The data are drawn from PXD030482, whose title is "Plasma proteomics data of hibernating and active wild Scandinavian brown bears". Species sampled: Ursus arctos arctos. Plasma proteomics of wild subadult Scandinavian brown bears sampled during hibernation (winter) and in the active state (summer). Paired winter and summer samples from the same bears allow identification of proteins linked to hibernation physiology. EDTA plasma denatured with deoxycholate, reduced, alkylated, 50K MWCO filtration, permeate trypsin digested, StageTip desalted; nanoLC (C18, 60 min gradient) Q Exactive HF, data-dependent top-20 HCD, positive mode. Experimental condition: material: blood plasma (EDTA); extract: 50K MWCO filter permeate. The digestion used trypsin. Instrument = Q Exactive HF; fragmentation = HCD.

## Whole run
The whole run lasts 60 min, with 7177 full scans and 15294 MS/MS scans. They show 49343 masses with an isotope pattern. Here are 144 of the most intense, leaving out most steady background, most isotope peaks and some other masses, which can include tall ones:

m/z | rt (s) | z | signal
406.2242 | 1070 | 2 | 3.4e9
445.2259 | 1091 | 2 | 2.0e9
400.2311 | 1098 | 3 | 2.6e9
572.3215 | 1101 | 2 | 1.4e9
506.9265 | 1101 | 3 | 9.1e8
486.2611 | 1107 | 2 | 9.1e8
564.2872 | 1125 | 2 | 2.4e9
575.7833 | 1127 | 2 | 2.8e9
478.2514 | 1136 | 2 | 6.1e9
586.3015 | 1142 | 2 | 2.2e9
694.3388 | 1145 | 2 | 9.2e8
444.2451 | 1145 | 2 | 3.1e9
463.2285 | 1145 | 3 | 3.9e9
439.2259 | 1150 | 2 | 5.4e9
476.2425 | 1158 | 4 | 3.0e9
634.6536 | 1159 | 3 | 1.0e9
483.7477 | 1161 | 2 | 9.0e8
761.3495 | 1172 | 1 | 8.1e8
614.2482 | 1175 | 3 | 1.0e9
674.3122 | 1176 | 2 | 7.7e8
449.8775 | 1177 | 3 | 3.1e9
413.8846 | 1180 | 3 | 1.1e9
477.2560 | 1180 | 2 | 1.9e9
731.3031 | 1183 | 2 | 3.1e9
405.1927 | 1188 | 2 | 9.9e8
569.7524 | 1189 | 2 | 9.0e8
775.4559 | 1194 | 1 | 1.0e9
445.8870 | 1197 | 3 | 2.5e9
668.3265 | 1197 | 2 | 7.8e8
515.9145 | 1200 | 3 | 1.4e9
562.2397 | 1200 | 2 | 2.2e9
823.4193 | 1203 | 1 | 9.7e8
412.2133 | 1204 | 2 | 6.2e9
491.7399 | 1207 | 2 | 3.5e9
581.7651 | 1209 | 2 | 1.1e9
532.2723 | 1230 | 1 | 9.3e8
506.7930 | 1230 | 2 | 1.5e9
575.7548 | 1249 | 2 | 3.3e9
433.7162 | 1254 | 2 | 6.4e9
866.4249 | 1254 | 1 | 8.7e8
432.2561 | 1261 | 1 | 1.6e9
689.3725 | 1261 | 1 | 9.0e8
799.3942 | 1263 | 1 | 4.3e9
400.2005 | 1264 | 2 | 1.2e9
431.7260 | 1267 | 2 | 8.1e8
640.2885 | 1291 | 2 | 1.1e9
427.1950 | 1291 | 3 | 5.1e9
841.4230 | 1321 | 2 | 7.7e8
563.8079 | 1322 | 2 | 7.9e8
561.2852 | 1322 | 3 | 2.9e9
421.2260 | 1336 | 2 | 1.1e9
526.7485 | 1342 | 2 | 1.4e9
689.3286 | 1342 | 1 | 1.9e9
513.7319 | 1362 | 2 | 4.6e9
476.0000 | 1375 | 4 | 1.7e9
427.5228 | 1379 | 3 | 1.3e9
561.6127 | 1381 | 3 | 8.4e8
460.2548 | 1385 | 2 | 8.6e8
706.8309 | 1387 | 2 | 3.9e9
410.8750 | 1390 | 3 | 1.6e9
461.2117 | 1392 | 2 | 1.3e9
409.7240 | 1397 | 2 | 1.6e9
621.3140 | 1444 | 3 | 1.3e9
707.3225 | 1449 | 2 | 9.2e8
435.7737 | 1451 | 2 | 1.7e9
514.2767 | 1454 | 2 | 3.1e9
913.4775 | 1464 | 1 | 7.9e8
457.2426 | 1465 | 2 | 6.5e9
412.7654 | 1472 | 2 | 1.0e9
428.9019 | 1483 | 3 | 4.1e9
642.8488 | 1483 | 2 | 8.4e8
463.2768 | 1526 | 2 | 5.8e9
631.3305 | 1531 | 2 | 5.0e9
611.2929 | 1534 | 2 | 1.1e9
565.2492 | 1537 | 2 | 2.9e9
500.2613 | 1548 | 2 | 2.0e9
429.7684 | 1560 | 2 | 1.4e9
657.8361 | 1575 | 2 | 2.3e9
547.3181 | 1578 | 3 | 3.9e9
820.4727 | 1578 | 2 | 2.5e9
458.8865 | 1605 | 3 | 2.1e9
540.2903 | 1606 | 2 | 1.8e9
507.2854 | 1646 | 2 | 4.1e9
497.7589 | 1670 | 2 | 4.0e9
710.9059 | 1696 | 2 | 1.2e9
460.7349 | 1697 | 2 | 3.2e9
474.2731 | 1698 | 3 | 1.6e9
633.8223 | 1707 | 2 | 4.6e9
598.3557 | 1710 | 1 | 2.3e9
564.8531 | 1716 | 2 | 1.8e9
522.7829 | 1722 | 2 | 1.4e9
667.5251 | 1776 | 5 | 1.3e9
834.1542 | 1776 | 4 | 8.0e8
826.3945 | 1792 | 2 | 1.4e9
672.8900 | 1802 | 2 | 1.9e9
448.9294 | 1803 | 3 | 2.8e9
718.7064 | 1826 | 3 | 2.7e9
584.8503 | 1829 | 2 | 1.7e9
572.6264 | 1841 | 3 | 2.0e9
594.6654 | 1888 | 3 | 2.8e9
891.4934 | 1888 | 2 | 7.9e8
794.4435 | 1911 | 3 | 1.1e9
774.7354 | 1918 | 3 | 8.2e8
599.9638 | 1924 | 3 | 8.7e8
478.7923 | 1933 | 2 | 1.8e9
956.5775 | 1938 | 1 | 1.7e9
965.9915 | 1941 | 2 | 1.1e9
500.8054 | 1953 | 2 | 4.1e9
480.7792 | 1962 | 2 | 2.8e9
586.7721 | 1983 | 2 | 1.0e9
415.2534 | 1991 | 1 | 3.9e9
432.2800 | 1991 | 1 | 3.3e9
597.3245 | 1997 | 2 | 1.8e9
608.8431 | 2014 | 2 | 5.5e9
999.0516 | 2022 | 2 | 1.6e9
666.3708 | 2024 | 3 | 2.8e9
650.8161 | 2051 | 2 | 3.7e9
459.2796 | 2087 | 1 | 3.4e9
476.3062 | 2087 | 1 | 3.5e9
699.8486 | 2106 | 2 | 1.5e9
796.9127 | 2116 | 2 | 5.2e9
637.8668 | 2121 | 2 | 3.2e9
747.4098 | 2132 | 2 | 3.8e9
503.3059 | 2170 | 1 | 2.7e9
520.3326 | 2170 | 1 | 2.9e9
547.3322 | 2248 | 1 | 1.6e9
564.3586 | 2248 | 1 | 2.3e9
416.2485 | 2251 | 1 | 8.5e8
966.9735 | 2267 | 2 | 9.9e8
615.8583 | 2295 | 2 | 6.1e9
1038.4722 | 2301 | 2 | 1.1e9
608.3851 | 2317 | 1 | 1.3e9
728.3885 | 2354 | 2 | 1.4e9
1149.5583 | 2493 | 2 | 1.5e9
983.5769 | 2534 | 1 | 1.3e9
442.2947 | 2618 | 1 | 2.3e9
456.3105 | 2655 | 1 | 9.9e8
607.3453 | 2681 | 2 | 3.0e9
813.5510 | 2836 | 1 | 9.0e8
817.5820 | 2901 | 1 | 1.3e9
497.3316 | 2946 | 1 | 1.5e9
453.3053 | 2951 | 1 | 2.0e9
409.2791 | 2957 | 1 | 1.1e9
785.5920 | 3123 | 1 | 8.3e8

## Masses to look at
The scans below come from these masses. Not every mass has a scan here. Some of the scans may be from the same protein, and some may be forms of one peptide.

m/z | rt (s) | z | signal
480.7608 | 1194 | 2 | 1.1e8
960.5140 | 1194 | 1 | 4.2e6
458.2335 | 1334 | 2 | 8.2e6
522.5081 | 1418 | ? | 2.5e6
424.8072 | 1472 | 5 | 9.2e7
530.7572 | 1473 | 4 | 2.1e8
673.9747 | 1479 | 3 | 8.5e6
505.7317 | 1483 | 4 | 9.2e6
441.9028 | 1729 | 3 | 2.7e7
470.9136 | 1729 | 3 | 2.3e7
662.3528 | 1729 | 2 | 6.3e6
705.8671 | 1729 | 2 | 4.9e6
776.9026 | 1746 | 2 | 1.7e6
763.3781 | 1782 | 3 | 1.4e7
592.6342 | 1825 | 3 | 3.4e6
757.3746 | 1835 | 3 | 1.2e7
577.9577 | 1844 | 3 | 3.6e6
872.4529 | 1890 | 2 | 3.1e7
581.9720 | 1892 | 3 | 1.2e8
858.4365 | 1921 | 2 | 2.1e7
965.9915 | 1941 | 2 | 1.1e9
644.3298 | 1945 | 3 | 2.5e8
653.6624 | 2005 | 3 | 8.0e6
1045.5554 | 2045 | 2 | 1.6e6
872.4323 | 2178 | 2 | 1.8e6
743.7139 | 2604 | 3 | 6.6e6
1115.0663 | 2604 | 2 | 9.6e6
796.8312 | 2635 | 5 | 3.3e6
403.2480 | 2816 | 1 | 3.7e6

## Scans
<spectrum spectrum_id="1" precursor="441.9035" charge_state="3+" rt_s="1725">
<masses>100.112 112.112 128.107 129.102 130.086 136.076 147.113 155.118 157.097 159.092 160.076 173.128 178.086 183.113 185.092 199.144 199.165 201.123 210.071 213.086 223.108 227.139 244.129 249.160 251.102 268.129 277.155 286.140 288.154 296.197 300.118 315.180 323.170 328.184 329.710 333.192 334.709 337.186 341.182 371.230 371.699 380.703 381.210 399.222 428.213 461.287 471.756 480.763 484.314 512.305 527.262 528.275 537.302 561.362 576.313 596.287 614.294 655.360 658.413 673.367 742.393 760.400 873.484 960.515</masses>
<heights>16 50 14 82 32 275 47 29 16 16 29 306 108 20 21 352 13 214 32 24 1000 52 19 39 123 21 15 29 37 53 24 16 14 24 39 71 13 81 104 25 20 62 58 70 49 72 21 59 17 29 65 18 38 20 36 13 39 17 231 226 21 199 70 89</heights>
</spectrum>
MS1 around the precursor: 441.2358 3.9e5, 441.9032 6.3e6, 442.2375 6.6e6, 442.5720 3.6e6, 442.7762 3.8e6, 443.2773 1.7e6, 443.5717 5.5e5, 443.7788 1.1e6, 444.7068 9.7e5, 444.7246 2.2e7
What each peak is: 129.102 y1-H2O | 130.086 y1-NH3 | 136.076 imm Y | 147.113 y1 | 157.097 internal-SP-CO | 159.092 imm W | 173.128 internal-LS-CO | 183.113 internal-LS-H2O | 185.092 internal-SP | 201.123 internal-LS | 213.086 internal-PD | 223.108 a2 | 244.129 internal-DK | 249.160 internal-YL-CO | 251.102 b2 | 277.155 internal-YL | 288.154 internal-SLS | 300.118 internal-SPD | 315.180 y2-H2O | 328.184 y5-H2O++ | 333.192 y2 | 337.186 y5++ | 341.182 internal-PDK | 371.699 y6-H2O++ | 380.703 y6++ | 428.213 internal-SPDK | 461.287 y3 | 471.756 y8-H2O++ | 480.763 y8++ | 527.262 internal-PDKW | 537.302 y9++ | 576.313 y4 | 655.360 y5-H2O | 673.367 y5 | 742.393 y6-H2O | 760.400 y6 | 873.484 y7 | 960.515 y8
Best hit: SYLSLSPDKWK (firm)

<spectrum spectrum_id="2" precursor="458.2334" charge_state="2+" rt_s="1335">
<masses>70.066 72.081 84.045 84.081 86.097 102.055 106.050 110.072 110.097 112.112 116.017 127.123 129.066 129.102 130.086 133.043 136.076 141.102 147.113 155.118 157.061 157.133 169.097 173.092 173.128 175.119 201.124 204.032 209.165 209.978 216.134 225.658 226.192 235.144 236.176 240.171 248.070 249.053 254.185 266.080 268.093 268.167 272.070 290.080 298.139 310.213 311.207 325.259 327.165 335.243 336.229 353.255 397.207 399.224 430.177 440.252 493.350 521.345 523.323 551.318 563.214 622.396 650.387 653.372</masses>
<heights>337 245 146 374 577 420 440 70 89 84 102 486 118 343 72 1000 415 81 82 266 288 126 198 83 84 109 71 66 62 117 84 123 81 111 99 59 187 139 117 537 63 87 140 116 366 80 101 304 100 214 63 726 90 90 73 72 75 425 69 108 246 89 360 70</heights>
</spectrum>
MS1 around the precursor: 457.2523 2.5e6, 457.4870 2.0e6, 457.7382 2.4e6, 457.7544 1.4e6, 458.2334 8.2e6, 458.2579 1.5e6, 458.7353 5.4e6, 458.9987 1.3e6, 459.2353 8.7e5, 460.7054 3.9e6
What each peak is: 70.066 imm P | 72.081 imm V | 84.045 imm E-H2O | 84.081 imm K-NH3 | 102.055 imm E | 106.050 y1 | 127.123 a1 | 133.043 imm C(cam) | 141.102 internal-PA-CO | 155.118 b1 | 169.097 internal-PA | 225.658 b4++ | 226.192 a2 | 236.176 b2-H2O | 248.070 y2-H2O | 254.185 b2 | 266.080 y2 | 268.167 internal-VPA | 272.070 internal-EC[Carbamidomethyl]-H2O | 290.080 internal-EC[Carbamidomethyl] | 298.139 internal-PAE | 325.259 a3 | 335.243 b3-H2O | 336.229 b3-NH3 | 353.255 b3 | 397.207 internal-VPAE | 493.350 a5 | 521.345 b5 | 563.214 y5 | 622.396 a6 | 650.387 b6
Best hit: [Delta:H(2)C(2)]-KVVPAEC[Carbamidomethyl]S (good)

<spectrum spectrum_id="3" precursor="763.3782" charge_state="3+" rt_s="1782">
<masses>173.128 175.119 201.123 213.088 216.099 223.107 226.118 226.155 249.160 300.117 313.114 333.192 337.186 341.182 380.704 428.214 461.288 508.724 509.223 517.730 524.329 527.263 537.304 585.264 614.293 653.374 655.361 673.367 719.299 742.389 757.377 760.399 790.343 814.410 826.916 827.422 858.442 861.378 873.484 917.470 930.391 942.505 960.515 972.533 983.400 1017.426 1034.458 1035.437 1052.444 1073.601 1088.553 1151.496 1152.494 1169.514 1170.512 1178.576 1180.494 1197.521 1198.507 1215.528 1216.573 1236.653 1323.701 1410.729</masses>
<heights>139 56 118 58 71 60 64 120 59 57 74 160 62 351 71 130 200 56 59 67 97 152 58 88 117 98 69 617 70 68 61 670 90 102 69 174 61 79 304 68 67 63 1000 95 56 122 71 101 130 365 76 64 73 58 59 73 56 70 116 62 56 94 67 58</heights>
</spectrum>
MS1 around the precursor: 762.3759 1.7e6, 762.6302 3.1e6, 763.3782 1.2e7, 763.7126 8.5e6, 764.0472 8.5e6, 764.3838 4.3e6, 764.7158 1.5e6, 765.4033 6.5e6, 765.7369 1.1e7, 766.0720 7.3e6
Relative to scan 1, this peptide measures about 964.42 Da heavier. Shared peaks include scan 1's y3, y5, y5++, y6, y6++, y7, y8 and y9++. Moved by the same mass: that scan's b2 to 1215.528 (b11 here).
What each peak is: 173.128 internal-LS-CO | 201.123 internal-LS | 213.088 internal-PD | 216.099 b2 | 300.117 internal-SPD | 313.114 b3-NH3 | 333.192 y2 | 337.186 y5++ | 341.182 internal-PDK | 380.704 y6++ | 428.214 internal-SPDK | 461.288 y3 | 517.730 b10-H2O++ | 527.263 internal-PDKW | 537.304 y9++ | 655.361 y5-H2O | 673.367 y5 | 719.299 b6-NH3 | 742.389 y6-H2O | 757.377 precursor-H2O+++ | 760.399 y6 | 790.343 b7-NH3 | 858.442 y15++ | 861.378 b8-NH3 | 873.484 y7 | 942.505 y8-H2O | 960.515 y8 | 1034.458 b10-H2O | 1035.437 b10-NH3 | 1073.601 y9 | 1197.521 b11-H2O | 1198.507 b11-NH3 | 1215.528 b11 | 1236.653 y10 | 1323.701 y11 | 1410.729 y12
Best hit: QSNN[Deamidated]KYAASSYLSLSPDKWK (tentative); alternatively QSN[Deamidated]NKYAASSYLSLSPDKWK (tentative)
The doubt is over which residue is modified.

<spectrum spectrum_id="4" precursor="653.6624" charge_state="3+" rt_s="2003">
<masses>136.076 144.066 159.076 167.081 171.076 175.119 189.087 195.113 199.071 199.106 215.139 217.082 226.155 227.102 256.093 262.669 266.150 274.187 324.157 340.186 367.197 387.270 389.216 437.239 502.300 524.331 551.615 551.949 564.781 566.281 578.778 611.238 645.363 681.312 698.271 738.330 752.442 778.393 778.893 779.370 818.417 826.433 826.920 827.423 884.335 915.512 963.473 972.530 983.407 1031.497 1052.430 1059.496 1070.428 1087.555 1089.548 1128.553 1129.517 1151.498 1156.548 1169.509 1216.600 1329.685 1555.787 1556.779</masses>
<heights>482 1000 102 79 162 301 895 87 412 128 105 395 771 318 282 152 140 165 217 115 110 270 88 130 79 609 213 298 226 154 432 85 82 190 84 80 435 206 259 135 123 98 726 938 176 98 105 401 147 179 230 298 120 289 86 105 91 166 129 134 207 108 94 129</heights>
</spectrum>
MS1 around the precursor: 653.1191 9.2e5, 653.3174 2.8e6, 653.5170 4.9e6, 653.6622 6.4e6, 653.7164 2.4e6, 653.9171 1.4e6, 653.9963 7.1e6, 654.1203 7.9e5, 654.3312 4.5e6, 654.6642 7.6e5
What each peak is: 159.076 b2 | 195.113 y4++ | 389.216 y4 | 502.300 y5 | 578.778 y11++ | 1059.496 y10 | 1156.548 y11
Best hit: SAPSVTLFPPS[Formyl]SEELGANK (speculative); alternatively SAPSVTLFPPSS[Formyl]EELGANK (speculative)
The doubt is over which residue is modified.

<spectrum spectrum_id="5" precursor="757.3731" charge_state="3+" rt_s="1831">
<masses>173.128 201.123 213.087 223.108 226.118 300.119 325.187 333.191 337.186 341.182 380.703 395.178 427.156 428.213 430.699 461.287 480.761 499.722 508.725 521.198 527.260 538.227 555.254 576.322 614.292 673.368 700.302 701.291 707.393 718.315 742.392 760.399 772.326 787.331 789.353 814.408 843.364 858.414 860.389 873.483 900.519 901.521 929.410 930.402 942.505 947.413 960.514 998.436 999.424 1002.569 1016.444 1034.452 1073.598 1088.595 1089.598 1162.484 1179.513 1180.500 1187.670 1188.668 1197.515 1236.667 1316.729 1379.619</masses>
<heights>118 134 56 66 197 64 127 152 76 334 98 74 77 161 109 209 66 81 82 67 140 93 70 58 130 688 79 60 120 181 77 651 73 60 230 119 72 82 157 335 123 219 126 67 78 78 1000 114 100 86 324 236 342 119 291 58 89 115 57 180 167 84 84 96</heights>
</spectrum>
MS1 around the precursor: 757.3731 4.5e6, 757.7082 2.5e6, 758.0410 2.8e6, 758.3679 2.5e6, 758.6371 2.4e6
Compared with scan 1, the neutral mass is about 946.41 Da heavier. The peaks in common include that scan's y3, y5, y5++, y6, y6++, y7, y8 and y8++. Shifted by that mass: that scan's b2 to 1197.515 (b11 here).
What each peak is: 173.128 internal-LS-CO | 201.123 internal-LS | 213.087 internal-PD | 300.119 internal-SPD | 333.191 y2 | 337.186 y5++ | 341.182 internal-PDK | 380.703 y6++ | 395.178 b7++ | 427.156 b4 | 428.213 internal-SPDK | 430.699 b8++ | 461.287 y3 | 480.761 y8++ | 508.725 b10-H2O++ | 527.260 a5 | 538.227 b5-NH3 | 555.254 b5 | 673.368 y5 | 700.302 b6-H2O | 701.291 b6-NH3 | 718.315 b6 | 742.392 y6-H2O | 760.399 y6 | 772.326 b7-NH3 | 789.353 b7 | 843.364 b8-NH3 | 860.389 b8 | 873.483 y7 | 929.410 b9-H2O | 930.402 b9-NH3 | 942.505 y8-H2O | 947.413 b9 | 960.514 y8 | 1016.444 b10-H2O | 1034.452 b10 | 1073.598 y9 | 1179.513 b11-H2O | 1180.500 b11-NH3 | 1197.515 b11 | 1236.667 y10 | 1379.619 b13-H2O
Best hit: [Gln->pyro-Glu]-QSNNKYAASSYLSLSPDKWK (firm)
Likely also present: VPQVSTPTLVEVSR [z=2] - 325.187 b3 | 900.519 y8 | 1088.595 y10 | 1187.670 y11

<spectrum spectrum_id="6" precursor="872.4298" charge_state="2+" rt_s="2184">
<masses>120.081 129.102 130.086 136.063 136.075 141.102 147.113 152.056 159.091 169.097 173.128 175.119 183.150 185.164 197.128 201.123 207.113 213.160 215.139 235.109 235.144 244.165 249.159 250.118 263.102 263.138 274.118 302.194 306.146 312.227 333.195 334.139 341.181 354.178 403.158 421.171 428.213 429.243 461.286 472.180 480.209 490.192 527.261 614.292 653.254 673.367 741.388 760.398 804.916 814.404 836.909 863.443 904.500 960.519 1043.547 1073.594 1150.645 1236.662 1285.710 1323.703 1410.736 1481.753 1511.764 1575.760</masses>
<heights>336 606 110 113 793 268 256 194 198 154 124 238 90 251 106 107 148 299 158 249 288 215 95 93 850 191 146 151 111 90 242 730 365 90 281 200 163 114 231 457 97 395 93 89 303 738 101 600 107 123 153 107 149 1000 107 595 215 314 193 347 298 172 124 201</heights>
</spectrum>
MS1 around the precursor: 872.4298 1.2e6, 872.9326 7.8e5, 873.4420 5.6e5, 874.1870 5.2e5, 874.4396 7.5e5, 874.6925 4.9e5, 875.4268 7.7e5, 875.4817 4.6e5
Relative to scan 1, the neutral mass is about 420.16 Da heavier. The peaks in common include scan 1's y1, y2, y3, y5, y6 and y8.
What each peak is: 129.102 y1-H2O | 130.086 y1-NH3 | 136.075 imm Y | 147.113 y1 | 159.091 imm W | 173.128 internal-LS-CO | 201.123 internal-LS | 235.109 a2 | 263.102 b2 | 306.146 a3 | 333.195 y2 | 334.139 b3 | 341.181 internal-PDK | 403.158 b4-H2O | 421.171 b4 | 428.213 internal-SPDK | 461.286 y3 | 490.192 b5-H2O | 527.261 internal-PDKW | 653.254 b6-H2O | 673.367 y5 | 741.388 y13++ | 760.398 y6 | 960.519 y8 | 1073.594 y9 | 1236.662 y10 | 1323.703 y11 | 1410.736 y12 | 1481.753 y13
Best hit: [Formyl]-YAASSYLSLSPDKWK (good)

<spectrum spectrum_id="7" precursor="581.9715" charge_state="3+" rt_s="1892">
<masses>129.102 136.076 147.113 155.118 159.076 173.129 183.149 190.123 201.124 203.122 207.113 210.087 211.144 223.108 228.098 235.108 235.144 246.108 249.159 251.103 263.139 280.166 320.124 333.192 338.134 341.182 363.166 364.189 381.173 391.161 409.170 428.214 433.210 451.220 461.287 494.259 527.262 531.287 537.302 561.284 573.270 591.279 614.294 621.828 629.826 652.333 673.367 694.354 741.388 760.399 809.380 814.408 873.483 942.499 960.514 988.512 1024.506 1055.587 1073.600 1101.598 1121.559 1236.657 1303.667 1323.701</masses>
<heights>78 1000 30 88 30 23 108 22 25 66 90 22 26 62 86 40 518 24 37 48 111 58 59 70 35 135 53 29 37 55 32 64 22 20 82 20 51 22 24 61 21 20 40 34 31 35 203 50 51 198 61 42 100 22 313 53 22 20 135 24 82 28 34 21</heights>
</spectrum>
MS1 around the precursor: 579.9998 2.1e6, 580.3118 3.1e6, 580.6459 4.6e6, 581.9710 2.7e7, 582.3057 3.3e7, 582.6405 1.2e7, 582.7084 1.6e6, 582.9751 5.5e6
Against scan 1, the neutral mass is about 420.20 Da heavier. Recurring here: that scan's y1, y2, y3, y5, y6, y7, y8 and y9++.
What each peak is: 129.102 y1-H2O | 136.076 imm Y | 147.113 y1 | 159.076 internal-AS | 173.129 internal-LS-CO | 201.124 internal-LS | 223.108 internal-SY-CO | 228.098 internal-ASS-H2O | 235.144 a2 | 246.108 internal-ASS | 251.103 internal-SY | 263.139 b2 | 320.124 internal-SSY-H2O | 333.192 y2 | 338.134 internal-SSY | 341.182 internal-PDK | 364.189 internal-SYL | 409.170 internal-ASSY | 428.214 internal-SPDK | 451.220 internal-SSYL | 461.287 y3 | 527.262 internal-PDKW | 537.302 y9++ | 673.367 y5 | 741.388 y13++ | 760.399 y6 | 873.483 y7 | 942.499 y8-H2O | 960.514 y8 | 1055.587 y9-H2O | 1073.600 y9 | 1236.657 y10 | 1323.701 y11
Best hit: YVASSYLSLSPDKWK (firm)

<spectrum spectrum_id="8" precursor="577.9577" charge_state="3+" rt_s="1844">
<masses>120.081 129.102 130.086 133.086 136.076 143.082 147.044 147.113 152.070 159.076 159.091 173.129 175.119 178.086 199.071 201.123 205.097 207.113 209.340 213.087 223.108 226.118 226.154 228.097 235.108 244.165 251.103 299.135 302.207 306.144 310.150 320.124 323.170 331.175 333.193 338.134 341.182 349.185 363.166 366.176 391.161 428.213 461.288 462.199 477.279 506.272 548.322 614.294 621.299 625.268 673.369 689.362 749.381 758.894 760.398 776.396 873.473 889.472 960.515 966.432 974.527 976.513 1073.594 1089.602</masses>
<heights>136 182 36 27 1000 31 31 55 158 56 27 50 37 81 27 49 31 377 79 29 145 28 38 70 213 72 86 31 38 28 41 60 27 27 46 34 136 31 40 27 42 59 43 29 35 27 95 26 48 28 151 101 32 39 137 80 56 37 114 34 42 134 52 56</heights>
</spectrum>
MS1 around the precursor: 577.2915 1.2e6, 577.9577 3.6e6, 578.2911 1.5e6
What each peak is: 129.102 y1-H2O | 130.086 y1-NH3 | 136.076 imm Y | 143.082 internal-AA | 147.113 y1 | 159.076 internal-AS | 159.091 imm W | 173.129 internal-LS-CO | 201.123 internal-LS | 207.113 a2 | 223.108 internal-SY-CO | 235.108 b2 | 251.103 internal-SY | 306.144 b3 | 320.124 internal-SSY-H2O | 333.193 y2 | 338.134 internal-SSY | 461.288 y3 | 462.199 b5-H2O | 625.268 b6-H2O | 689.362 y5 | 749.381 y13++ | 776.396 y6 | 889.472 y7 | 976.513 y8 | 1089.602 y9
Best hit: YAASSYLSLSP[Oxidation]DKWK (tentative); alternatively YAASSYLSLSPDKW[Oxidation]K (speculative)
The doubt is over which residue is modified.

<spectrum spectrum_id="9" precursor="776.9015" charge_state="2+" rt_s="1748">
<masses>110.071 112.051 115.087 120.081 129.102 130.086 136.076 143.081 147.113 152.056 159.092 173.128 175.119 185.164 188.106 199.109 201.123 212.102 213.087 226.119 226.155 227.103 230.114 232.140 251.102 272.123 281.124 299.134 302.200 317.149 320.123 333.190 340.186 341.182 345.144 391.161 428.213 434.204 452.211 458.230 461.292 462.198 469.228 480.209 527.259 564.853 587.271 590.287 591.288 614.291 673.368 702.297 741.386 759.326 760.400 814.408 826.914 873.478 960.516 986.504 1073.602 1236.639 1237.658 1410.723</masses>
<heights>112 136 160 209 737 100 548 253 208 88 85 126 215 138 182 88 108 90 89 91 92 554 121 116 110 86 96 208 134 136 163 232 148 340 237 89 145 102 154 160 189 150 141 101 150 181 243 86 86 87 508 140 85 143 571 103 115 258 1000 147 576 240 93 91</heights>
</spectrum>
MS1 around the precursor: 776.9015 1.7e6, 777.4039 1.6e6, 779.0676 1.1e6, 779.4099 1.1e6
Against scan 1, the neutral mass is about 229.10 Da heavier. Recurring here: that scan's y1, y2, y3, y5, y6, y7 and y8. Moved by the same mass: scan 1's b2 to 480.209 (b5 here).
What each peak is: 115.087 a2 | 129.102 y1-H2O | 130.086 y1-NH3 | 136.076 imm Y | 143.081 b2 | 147.113 y1 | 159.092 imm W | 173.128 internal-LS-CO | 201.123 internal-LS | 212.102 b3-H2O | 213.087 internal-PD | 230.114 b3 | 251.102 internal-SY | 299.134 b4-H2O | 317.149 b4 | 333.190 y2 | 341.182 internal-PDK | 428.213 internal-SPDK | 452.211 a5 | 461.292 y3 | 462.198 b5-H2O | 480.209 b5 | 527.259 internal-PDKW | 673.368 y5 | 741.386 y13++ | 760.400 y6 | 873.478 y7 | 960.516 y8 | 1073.602 y9 | 1410.723 y12
Best hit: AASSYLSLSPDKWK (firm)

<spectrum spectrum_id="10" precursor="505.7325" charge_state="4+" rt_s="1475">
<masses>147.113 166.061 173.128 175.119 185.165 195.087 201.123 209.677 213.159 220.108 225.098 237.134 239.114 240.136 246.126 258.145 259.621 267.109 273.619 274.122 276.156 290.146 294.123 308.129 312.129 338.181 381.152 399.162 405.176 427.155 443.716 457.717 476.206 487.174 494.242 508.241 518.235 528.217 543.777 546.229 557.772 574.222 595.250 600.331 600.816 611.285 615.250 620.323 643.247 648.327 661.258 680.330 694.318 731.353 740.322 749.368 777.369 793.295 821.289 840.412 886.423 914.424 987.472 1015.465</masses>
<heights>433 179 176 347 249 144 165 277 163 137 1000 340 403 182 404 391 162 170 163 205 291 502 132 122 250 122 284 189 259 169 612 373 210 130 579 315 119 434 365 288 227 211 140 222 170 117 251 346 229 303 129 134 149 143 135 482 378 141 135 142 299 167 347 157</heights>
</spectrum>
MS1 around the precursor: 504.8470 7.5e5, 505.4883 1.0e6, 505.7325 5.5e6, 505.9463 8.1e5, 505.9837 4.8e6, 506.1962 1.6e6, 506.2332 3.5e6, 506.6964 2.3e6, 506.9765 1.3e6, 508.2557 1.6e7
What each peak is: 147.113 y1 | 173.128 internal-VT-CO | 185.165 internal-LV-CO | 201.123 internal-VT | 213.159 internal-LV | 225.098 b2 | 239.114 internal-TH | 246.126 internal-C[Carbamidomethyl]L-CO | 258.145 y2-H2O | 267.109 internal-HE | 273.619 b5++ | 274.122 internal-C[Carbamidomethyl]L | 276.156 y2 | 294.123 b3-H2O | 312.129 b3 | 338.181 internal-VTH | 381.152 b4-H2O | 399.162 b4 | 443.716 y8++ | 494.242 y9++ | 518.235 a5 | 528.217 b5-H2O | 543.777 y10++ | 546.229 b5 | 620.323 y6 | 643.247 b6-H2O | 661.258 b6 | 680.330 y12++ | 731.353 y7-H2O | 749.368 y7 | 793.295 a7 | 821.289 b7 | 886.423 y8 | 987.472 y9
Best hit: SHSSFS[Formyl]C[Carbamidomethyl]LVTHEGSTVEK (good)

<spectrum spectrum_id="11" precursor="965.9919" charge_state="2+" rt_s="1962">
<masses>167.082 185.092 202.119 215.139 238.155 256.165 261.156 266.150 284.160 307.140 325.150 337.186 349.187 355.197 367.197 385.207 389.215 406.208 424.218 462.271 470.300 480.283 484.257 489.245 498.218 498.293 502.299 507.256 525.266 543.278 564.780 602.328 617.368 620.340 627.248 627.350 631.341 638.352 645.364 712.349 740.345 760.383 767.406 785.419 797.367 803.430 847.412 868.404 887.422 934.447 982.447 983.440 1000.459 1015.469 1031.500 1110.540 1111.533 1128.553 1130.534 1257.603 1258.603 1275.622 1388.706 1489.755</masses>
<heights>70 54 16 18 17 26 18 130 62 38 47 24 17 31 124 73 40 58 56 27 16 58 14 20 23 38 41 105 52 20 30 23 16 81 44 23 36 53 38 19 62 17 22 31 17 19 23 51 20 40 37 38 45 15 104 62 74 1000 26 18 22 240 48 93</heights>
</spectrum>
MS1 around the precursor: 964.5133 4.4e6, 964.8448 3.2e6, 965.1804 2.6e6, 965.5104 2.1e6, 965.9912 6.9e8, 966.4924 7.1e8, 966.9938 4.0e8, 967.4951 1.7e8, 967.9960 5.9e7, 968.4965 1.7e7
What each peak is: 167.082 internal-PS-H2O | 185.092 internal-PS | 215.139 internal-TL | 261.156 y2 | 266.150 internal-PSV-H2O | 284.160 internal-PSV | 325.150 b4-H2O | 355.197 internal-APSV | 385.207 internal-PSVT | 389.215 y4 | 424.218 b5-H2O | 498.218 internal-PPSSE | 498.293 internal-PSVTL | 502.299 y5 | 525.266 b6-H2O | 543.278 b6 | 564.780 y11++ | 631.341 y6 | 638.352 b7-H2O | 645.364 internal-PSVTLF | 760.383 y7 | 785.419 b8-H2O | 803.430 b8 | 847.412 y8 | 934.447 y9 | 1031.500 y10 | 1110.540 y11-H2O | 1111.533 y11-NH3 | 1128.553 y11 | 1257.603 y12-H2O | 1258.603 y12-NH3 | 1275.622 y12 | 1388.706 y13 | 1489.755 y14
Best hit: SAPSVTLFPPSSEELGANK (firm)

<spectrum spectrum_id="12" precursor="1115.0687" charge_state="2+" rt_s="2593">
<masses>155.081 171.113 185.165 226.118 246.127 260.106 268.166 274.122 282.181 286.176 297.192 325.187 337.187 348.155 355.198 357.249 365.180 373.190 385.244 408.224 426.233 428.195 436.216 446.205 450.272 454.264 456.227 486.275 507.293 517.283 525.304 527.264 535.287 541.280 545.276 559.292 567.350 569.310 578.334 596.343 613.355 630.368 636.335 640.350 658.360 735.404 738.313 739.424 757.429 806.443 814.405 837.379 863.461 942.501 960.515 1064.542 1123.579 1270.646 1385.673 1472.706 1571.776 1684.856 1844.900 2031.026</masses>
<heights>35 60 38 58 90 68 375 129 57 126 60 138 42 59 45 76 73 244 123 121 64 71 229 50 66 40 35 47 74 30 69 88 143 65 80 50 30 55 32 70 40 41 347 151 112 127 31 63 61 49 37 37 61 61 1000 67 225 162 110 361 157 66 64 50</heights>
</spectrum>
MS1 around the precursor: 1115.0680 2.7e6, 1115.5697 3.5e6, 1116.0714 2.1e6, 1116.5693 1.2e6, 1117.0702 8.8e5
What each peak is: 155.081 b2-H2O | 171.113 internal-AV | 226.118 internal-PGA | 246.127 internal-C[Carbamidomethyl]L-CO | 260.106 internal-VC[Carbamidomethyl] | 268.166 b3-H2O | 274.122 internal-C[Carbamidomethyl]L | 286.176 b3 | 325.187 internal-PGAV | 348.155 y2-NH3 | 357.249 a4 | 365.180 y2 | 373.190 internal-LVC[Carbamidomethyl] | 385.244 b4 | 426.233 internal-PGAVT | 436.216 y3 | 486.275 internal-LVC[Carbamidomethyl]L | 517.283 a5 | 525.304 internal-PGAVTV | 527.264 b5-H2O | 535.287 y4 | 545.276 b5 | 630.368 a6 | 636.335 y5 | 640.350 b6-H2O | 658.360 b6 | 735.404 y6 | 739.424 b7-H2O | 757.429 b7 | 806.443 y7 | 863.461 y8 | 942.501 y9-H2O | 960.515 y9 | 1123.579 y10 | 1270.646 y11 | 1385.673 y12 | 1472.706 y13 | 1571.776 y14 | 1684.856 y15 | 1844.900 y16
Best hit: ATLVC[Carbamidomethyl]LVSDFYPGAVTVAW[Dioxidation]K (good)

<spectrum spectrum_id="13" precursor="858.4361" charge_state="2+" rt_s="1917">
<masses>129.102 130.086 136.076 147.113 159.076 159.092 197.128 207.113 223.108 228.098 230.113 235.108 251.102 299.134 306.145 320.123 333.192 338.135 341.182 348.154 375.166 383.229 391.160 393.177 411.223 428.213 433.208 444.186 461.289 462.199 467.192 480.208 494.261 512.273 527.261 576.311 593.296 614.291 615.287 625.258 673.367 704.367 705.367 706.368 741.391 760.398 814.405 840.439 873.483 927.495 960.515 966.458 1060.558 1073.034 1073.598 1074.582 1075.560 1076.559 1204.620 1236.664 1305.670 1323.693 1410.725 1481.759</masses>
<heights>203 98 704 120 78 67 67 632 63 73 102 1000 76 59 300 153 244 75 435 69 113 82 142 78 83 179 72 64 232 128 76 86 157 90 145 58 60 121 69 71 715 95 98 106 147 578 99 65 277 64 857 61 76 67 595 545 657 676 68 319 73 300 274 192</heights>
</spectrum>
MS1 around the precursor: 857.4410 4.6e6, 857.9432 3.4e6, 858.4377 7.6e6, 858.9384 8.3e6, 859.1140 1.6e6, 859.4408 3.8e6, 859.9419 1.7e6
Compared with scan 6, the neutral mass is about 27.99 Da lighter. The peaks in common include that scan's y6, y8, y9, y10, y11, y12, y13 and y13++. Moved by the same mass: scan 6's b2 to 235.108, b3 to 306.145, b4 to 393.177.
What each peak is: 129.102 y1-H2O | 130.086 y1-NH3 | 136.076 imm Y | 147.113 y1 | 159.076 internal-AS | 159.092 imm W | 207.113 a2 | 223.108 internal-SY-CO | 230.113 internal-AAS | 235.108 b2 | 251.102 internal-SY | 306.145 b3 | 320.123 internal-SSY-H2O | 333.192 y2 | 338.135 internal-SSY | 341.182 internal-PDK | 375.166 b4-H2O | 393.177 b4 | 428.213 internal-SPDK | 461.289 y3 | 462.199 b5-H2O | 480.208 b5 | 527.261 internal-PDKW | 576.311 y4 | 625.258 b6-H2O | 673.367 y5 | 741.391 y13++ | 760.398 y6 | 873.483 y7 | 960.515 y8 | 1073.598 y9 | 1236.664 y10 | 1323.693 y11 | 1410.725 y12 | 1481.759 y13
Best hit: YAASSYLSLSPDKWK (firm)

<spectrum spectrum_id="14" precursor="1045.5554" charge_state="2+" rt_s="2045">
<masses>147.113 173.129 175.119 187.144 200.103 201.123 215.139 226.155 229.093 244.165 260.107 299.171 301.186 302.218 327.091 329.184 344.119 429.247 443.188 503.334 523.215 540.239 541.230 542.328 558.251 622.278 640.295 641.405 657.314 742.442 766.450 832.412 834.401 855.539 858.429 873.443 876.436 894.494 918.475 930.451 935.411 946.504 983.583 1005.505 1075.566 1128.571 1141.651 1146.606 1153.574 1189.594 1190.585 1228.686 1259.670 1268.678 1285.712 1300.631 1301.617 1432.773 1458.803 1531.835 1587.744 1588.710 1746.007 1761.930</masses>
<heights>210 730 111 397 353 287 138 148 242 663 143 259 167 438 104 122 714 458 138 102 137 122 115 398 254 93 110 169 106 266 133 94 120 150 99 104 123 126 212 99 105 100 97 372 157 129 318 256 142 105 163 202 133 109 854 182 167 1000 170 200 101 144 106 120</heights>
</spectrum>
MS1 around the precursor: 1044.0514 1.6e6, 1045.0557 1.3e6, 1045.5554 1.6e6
What each peak is: -
Best hit: no confident match

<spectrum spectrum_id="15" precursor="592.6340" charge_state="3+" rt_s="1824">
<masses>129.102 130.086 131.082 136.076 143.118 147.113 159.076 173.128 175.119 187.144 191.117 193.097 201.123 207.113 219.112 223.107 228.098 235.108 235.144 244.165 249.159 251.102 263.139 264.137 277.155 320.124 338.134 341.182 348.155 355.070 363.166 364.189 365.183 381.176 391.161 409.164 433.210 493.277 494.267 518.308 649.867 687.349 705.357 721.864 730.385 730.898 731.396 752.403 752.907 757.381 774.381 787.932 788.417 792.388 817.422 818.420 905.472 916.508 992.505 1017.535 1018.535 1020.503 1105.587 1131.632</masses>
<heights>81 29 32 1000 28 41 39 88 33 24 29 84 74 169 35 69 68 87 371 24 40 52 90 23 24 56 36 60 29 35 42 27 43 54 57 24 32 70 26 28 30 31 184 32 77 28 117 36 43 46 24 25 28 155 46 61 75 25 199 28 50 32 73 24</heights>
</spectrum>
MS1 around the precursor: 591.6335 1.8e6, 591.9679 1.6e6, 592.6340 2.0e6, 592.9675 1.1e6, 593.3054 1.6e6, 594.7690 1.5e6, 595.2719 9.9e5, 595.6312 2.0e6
Compared with scan 7, this peptide measures about 31.99 Da heavier. The peaks in common include scan 7's b2 and y1. Shifted by that mass: scan 7's y2 to 365.183, y3 to 493.277, y5 to 705.357, y6 to 792.388, y7 to 905.472.
What each peak is: 129.102 y1-H2O | 130.086 y1-NH3 | 131.082 internal-AS-CO | 136.076 imm Y | 147.113 y1 | 159.076 internal-AS | 173.128 internal-LS-CO | 201.123 internal-LS | 223.107 internal-SY-CO | 235.144 a2 | 249.159 internal-YL-CO | 251.102 internal-SY | 263.139 b2 | 277.155 internal-YL | 320.124 internal-SSY-H2O | 338.134 internal-SSY | 341.182 internal-PDK | 348.155 y2-NH3 | 364.189 internal-SYL | 365.183 y2 | 493.277 y3 | 687.349 y5-H2O | 705.357 y5 | 721.864 y12++ | 757.381 y13++ | 774.381 y6-H2O | 792.388 y6 | 905.472 y7 | 992.505 y8 | 1105.587 y9
Best hit: YVASSYLSLSPDKW[Dioxidation]K (good)

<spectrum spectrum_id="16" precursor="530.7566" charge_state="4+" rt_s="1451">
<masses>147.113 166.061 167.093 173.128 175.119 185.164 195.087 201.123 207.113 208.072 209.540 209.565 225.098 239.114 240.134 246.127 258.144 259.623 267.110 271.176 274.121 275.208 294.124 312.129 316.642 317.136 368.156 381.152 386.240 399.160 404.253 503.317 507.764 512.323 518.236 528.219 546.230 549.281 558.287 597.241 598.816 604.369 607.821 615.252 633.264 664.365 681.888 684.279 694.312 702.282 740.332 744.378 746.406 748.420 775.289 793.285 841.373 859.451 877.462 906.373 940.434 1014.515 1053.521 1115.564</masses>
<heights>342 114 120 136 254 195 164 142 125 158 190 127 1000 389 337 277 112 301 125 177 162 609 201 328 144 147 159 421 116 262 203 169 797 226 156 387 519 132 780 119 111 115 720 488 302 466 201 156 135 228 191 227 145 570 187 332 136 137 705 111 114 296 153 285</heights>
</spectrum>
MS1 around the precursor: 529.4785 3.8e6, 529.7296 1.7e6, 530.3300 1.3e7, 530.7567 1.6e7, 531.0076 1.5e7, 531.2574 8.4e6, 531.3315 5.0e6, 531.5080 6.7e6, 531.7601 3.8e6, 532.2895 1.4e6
Against scan 10, this peptide measures about 100.10 Da heavier. Recurring here: that scan's b2, b3, b4, b5 and y1.
What each peak is: 147.113 y1 | 173.128 internal-VT-CO | 201.123 internal-VT | 225.098 b2 | 239.114 internal-TH | 240.134 internal-EK-H2O | 246.127 internal-C[Carbamidomethyl]L-CO | 258.144 internal-EK | 267.110 internal-HE | 274.121 internal-C[Carbamidomethyl]L | 275.208 y2 | 312.129 b3 | 317.136 b6++ | 368.156 internal-THE | 381.152 b4-H2O | 386.240 y3-H2O | 399.160 b4 | 404.253 y3 | 503.317 y4 | 507.764 y9++ | 518.236 a5 | 528.219 b5-H2O | 546.230 b5 | 549.281 y10-H2O++ | 558.287 y10++ | 598.816 y11-H2O++ | 604.369 y5 | 607.821 y11++ | 615.252 b6-H2O | 633.264 b6 | 664.365 y12++ | 744.378 y13++ | 748.420 y7 | 775.289 b7-H2O | 793.285 b7 | 859.451 y8-H2O | 877.462 y8 | 906.373 b8 | 1014.515 y9 | 1115.564 y10
Best hit: SHSSFSC[Carbamidomethyl]LVTHEGSTVEKK (firm)

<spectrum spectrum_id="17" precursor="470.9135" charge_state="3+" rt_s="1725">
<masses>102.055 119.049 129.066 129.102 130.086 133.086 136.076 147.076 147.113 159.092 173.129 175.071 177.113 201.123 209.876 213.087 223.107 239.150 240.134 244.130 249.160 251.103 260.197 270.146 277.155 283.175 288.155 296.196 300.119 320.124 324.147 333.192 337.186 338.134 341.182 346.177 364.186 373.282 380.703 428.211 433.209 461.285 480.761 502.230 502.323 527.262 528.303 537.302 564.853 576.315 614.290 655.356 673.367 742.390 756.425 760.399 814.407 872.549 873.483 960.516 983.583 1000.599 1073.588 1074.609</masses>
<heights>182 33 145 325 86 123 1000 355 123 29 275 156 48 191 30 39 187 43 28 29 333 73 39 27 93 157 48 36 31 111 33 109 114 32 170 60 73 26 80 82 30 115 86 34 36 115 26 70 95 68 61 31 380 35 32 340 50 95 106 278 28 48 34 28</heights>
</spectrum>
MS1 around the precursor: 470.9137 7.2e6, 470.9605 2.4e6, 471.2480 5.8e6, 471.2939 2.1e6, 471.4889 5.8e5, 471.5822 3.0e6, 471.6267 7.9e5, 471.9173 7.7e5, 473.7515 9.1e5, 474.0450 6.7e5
Relative to scan 1, this peptide measures about 87.03 Da heavier. The two peak together, so the shorter may have broken off the longer in the ion source. Shared peaks include that scan's y5, y5++, y6, y6++, y7, y8, y8++ and y9++. Shifted by that mass: scan 1's b2 to 338.134 (b3 here).
What each peak is: 129.102 y1-H2O | 130.086 y1-NH3 | 136.076 imm Y | 147.076 a2 | 147.113 y1 | 159.092 imm W | 173.129 internal-LS-CO | 175.071 b2 | 201.123 internal-LS | 213.087 internal-PD | 223.107 internal-SY-CO | 244.130 internal-DK | 249.160 internal-YL-CO | 251.103 internal-SY | 270.146 internal-SLS-H2O | 277.155 internal-YL | 288.155 internal-SLS | 300.119 internal-SPD | 320.124 b3-H2O | 333.192 y2 | 337.186 y5++ | 338.134 b3 | 341.182 internal-PDK | 346.177 internal-SYL-H2O | 364.186 internal-SYL | 380.703 y6++ | 428.211 internal-SPDK | 433.209 b4-H2O | 461.285 y3 | 480.761 y8++ | 527.262 internal-PDKW | 528.303 y9-H2O++ | 537.302 y9++ | 576.315 y4 | 655.356 y5-H2O | 673.367 y5 | 742.390 y6-H2O | 760.399 y6 | 873.483 y7 | 960.516 y8
Best hit: SSYLSLSPDKWK (firm)

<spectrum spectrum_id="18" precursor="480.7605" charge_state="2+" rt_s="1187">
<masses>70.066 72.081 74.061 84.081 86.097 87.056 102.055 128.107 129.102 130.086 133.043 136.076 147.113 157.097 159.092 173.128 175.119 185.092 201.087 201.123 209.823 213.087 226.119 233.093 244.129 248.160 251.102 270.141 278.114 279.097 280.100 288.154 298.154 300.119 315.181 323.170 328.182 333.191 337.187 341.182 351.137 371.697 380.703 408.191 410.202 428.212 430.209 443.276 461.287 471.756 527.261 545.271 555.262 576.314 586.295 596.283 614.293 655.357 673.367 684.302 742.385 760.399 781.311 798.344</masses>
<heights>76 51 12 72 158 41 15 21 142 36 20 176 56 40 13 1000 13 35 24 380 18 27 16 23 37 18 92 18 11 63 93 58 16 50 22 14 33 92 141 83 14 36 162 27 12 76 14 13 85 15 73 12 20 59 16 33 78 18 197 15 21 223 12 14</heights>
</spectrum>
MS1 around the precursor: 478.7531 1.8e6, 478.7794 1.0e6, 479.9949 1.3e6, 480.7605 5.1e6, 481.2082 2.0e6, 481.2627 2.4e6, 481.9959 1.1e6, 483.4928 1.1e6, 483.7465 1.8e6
Compared with scan 1, this peptide measures about 363.18 Da lighter. The peaks in common include scan 1's y1, y2, y3, y4, y5, y5++, y6 and y6++.
What each peak is: 70.066 imm P | 84.081 imm K-NH3 | 86.097 imm L/I | 129.102 y1-H2O | 130.086 y1-NH3 | 147.113 y1 | 157.097 internal-SP-CO | 159.092 imm W | 173.128 a2 | 185.092 internal-SP | 201.123 b2 | 213.087 internal-PD | 244.129 internal-DK | 288.154 b3 | 300.119 internal-SPD | 315.181 y2-H2O | 328.182 y5-H2O++ | 333.191 y2 | 337.187 y5++ | 341.182 internal-PDK | 371.697 y6-H2O++ | 380.703 y6++ | 428.212 internal-SPDK | 430.209 internal-DKW | 443.276 y3-H2O | 461.287 y3 | 471.756 precursor-H2O++ | 527.261 internal-PDKW | 576.314 y4 | 655.357 y5-H2O | 673.367 y5 | 742.385 y6-H2O | 760.399 y6
Best hit: SLSPDKWK (firm)

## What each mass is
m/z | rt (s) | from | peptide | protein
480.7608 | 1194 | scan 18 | SLSPDKWK | Ig-like domain-containing protein (A0A452QAK1)
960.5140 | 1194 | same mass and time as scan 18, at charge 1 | SLSPDKWK | Ig-like domain-containing protein (A0A452QAK1)
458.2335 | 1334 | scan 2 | [Delta:H(2)C(2)]-KVVPAEC[Carbamidomethyl]S | Ig-like domain-containing protein (A0A452QAK1)
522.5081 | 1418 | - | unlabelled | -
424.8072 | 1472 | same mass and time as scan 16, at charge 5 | SHSSFSC[Carbamidomethyl]LVTHEGSTVEKK | Ig-like domain-containing protein (A0A452QAK1)
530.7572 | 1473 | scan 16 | SHSSFSC[Carbamidomethyl]LVTHEGSTVEKK | Ig-like domain-containing protein (A0A452QAK1)
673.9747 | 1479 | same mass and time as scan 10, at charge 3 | SHSSFS[Formyl]C[Carbamidomethyl]LVTHEGSTVEK | Ig-like domain-containing protein (A0A452QAK1)
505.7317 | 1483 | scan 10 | SHSSFS[Formyl]C[Carbamidomethyl]LVTHEGSTVEK | Ig-like domain-containing protein (A0A452QAK1)
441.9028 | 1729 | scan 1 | SYLSLSPDKWK | Ig-like domain-containing protein (A0A452QAK1)
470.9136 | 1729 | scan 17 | SSYLSLSPDKWK | Ig-like domain-containing protein (A0A452QAK1)
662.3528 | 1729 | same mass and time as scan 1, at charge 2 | SYLSLSPDKWK | Ig-like domain-containing protein (A0A452QAK1)
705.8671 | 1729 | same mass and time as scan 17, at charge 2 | SSYLSLSPDKWK | Ig-like domain-containing protein (A0A452QAK1)
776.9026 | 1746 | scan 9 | AASSYLSLSPDKWK | Ig-like domain-containing protein (A0A452QAK1)
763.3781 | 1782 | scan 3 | QSNN[Deamidated]KYAASSYLSLSPDKWK (site uncertain) | Ig-like domain-containing protein (A0A452QAK1)
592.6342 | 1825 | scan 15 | YVASSYLSLSPDKW[Dioxidation]K | a variant or close relative of Ig-like domain-containing protein (A0A452QAK1)
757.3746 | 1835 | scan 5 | [Gln->pyro-Glu]-QSNNKYAASSYLSLSPDKWK | Ig-like domain-containing protein (A0A452QAK1)
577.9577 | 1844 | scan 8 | YAASSYLSLSP[Oxidation]DKWK (only a guess) | Ig-like domain-containing protein (A0A452QAK1), if the peptide is right
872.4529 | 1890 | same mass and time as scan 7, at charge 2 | YVASSYLSLSPDKWK | a variant or close relative of Ig-like domain-containing protein (A0A452QAK1)
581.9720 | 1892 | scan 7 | YVASSYLSLSPDKWK | a variant or close relative of Ig-like domain-containing protein (A0A452QAK1)
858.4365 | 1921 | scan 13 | YAASSYLSLSPDKWK | Ig-like domain-containing protein (A0A452QAK1)
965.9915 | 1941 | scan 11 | SAPSVTLFPPSSEELGANK | a variant or close relative of Ig-like domain-containing protein (A0A452QAK1)
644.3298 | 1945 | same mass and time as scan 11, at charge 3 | SAPSVTLFPPSSEELGANK | a variant or close relative of Ig-like domain-containing protein (A0A452QAK1)
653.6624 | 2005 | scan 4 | SAPSVTLFPPS[Formyl]SEELGANK (only a guess) | a variant or close relative of Ig-like domain-containing protein (A0A452QAK1), if the peptide is right
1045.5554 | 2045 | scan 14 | unlabelled | -
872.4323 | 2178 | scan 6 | [Formyl]-YAASSYLSLSPDKWK | Ig-like domain-containing protein (A0A452QAK1)
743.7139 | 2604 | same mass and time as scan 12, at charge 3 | ATLVC[Carbamidomethyl]LVSDFYPGAVTVAW[Dioxidation]K | Ig-like domain-containing protein (A0A452QAK1)
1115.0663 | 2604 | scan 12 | ATLVC[Carbamidomethyl]LVSDFYPGAVTVAW[Dioxidation]K | Ig-like domain-containing protein (A0A452QAK1)
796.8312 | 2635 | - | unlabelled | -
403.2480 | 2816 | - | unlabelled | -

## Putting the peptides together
- Scans 1, 2, 3, 5, 6, 7, 9, 10, 11, 12, 13, 15, 16, 17 and 18: 12 peptides of Ig-like domain-containing protein (A0A452QAK1, Ursus americanus) or of its close relatives. Scans 4 and 8 may belong here too.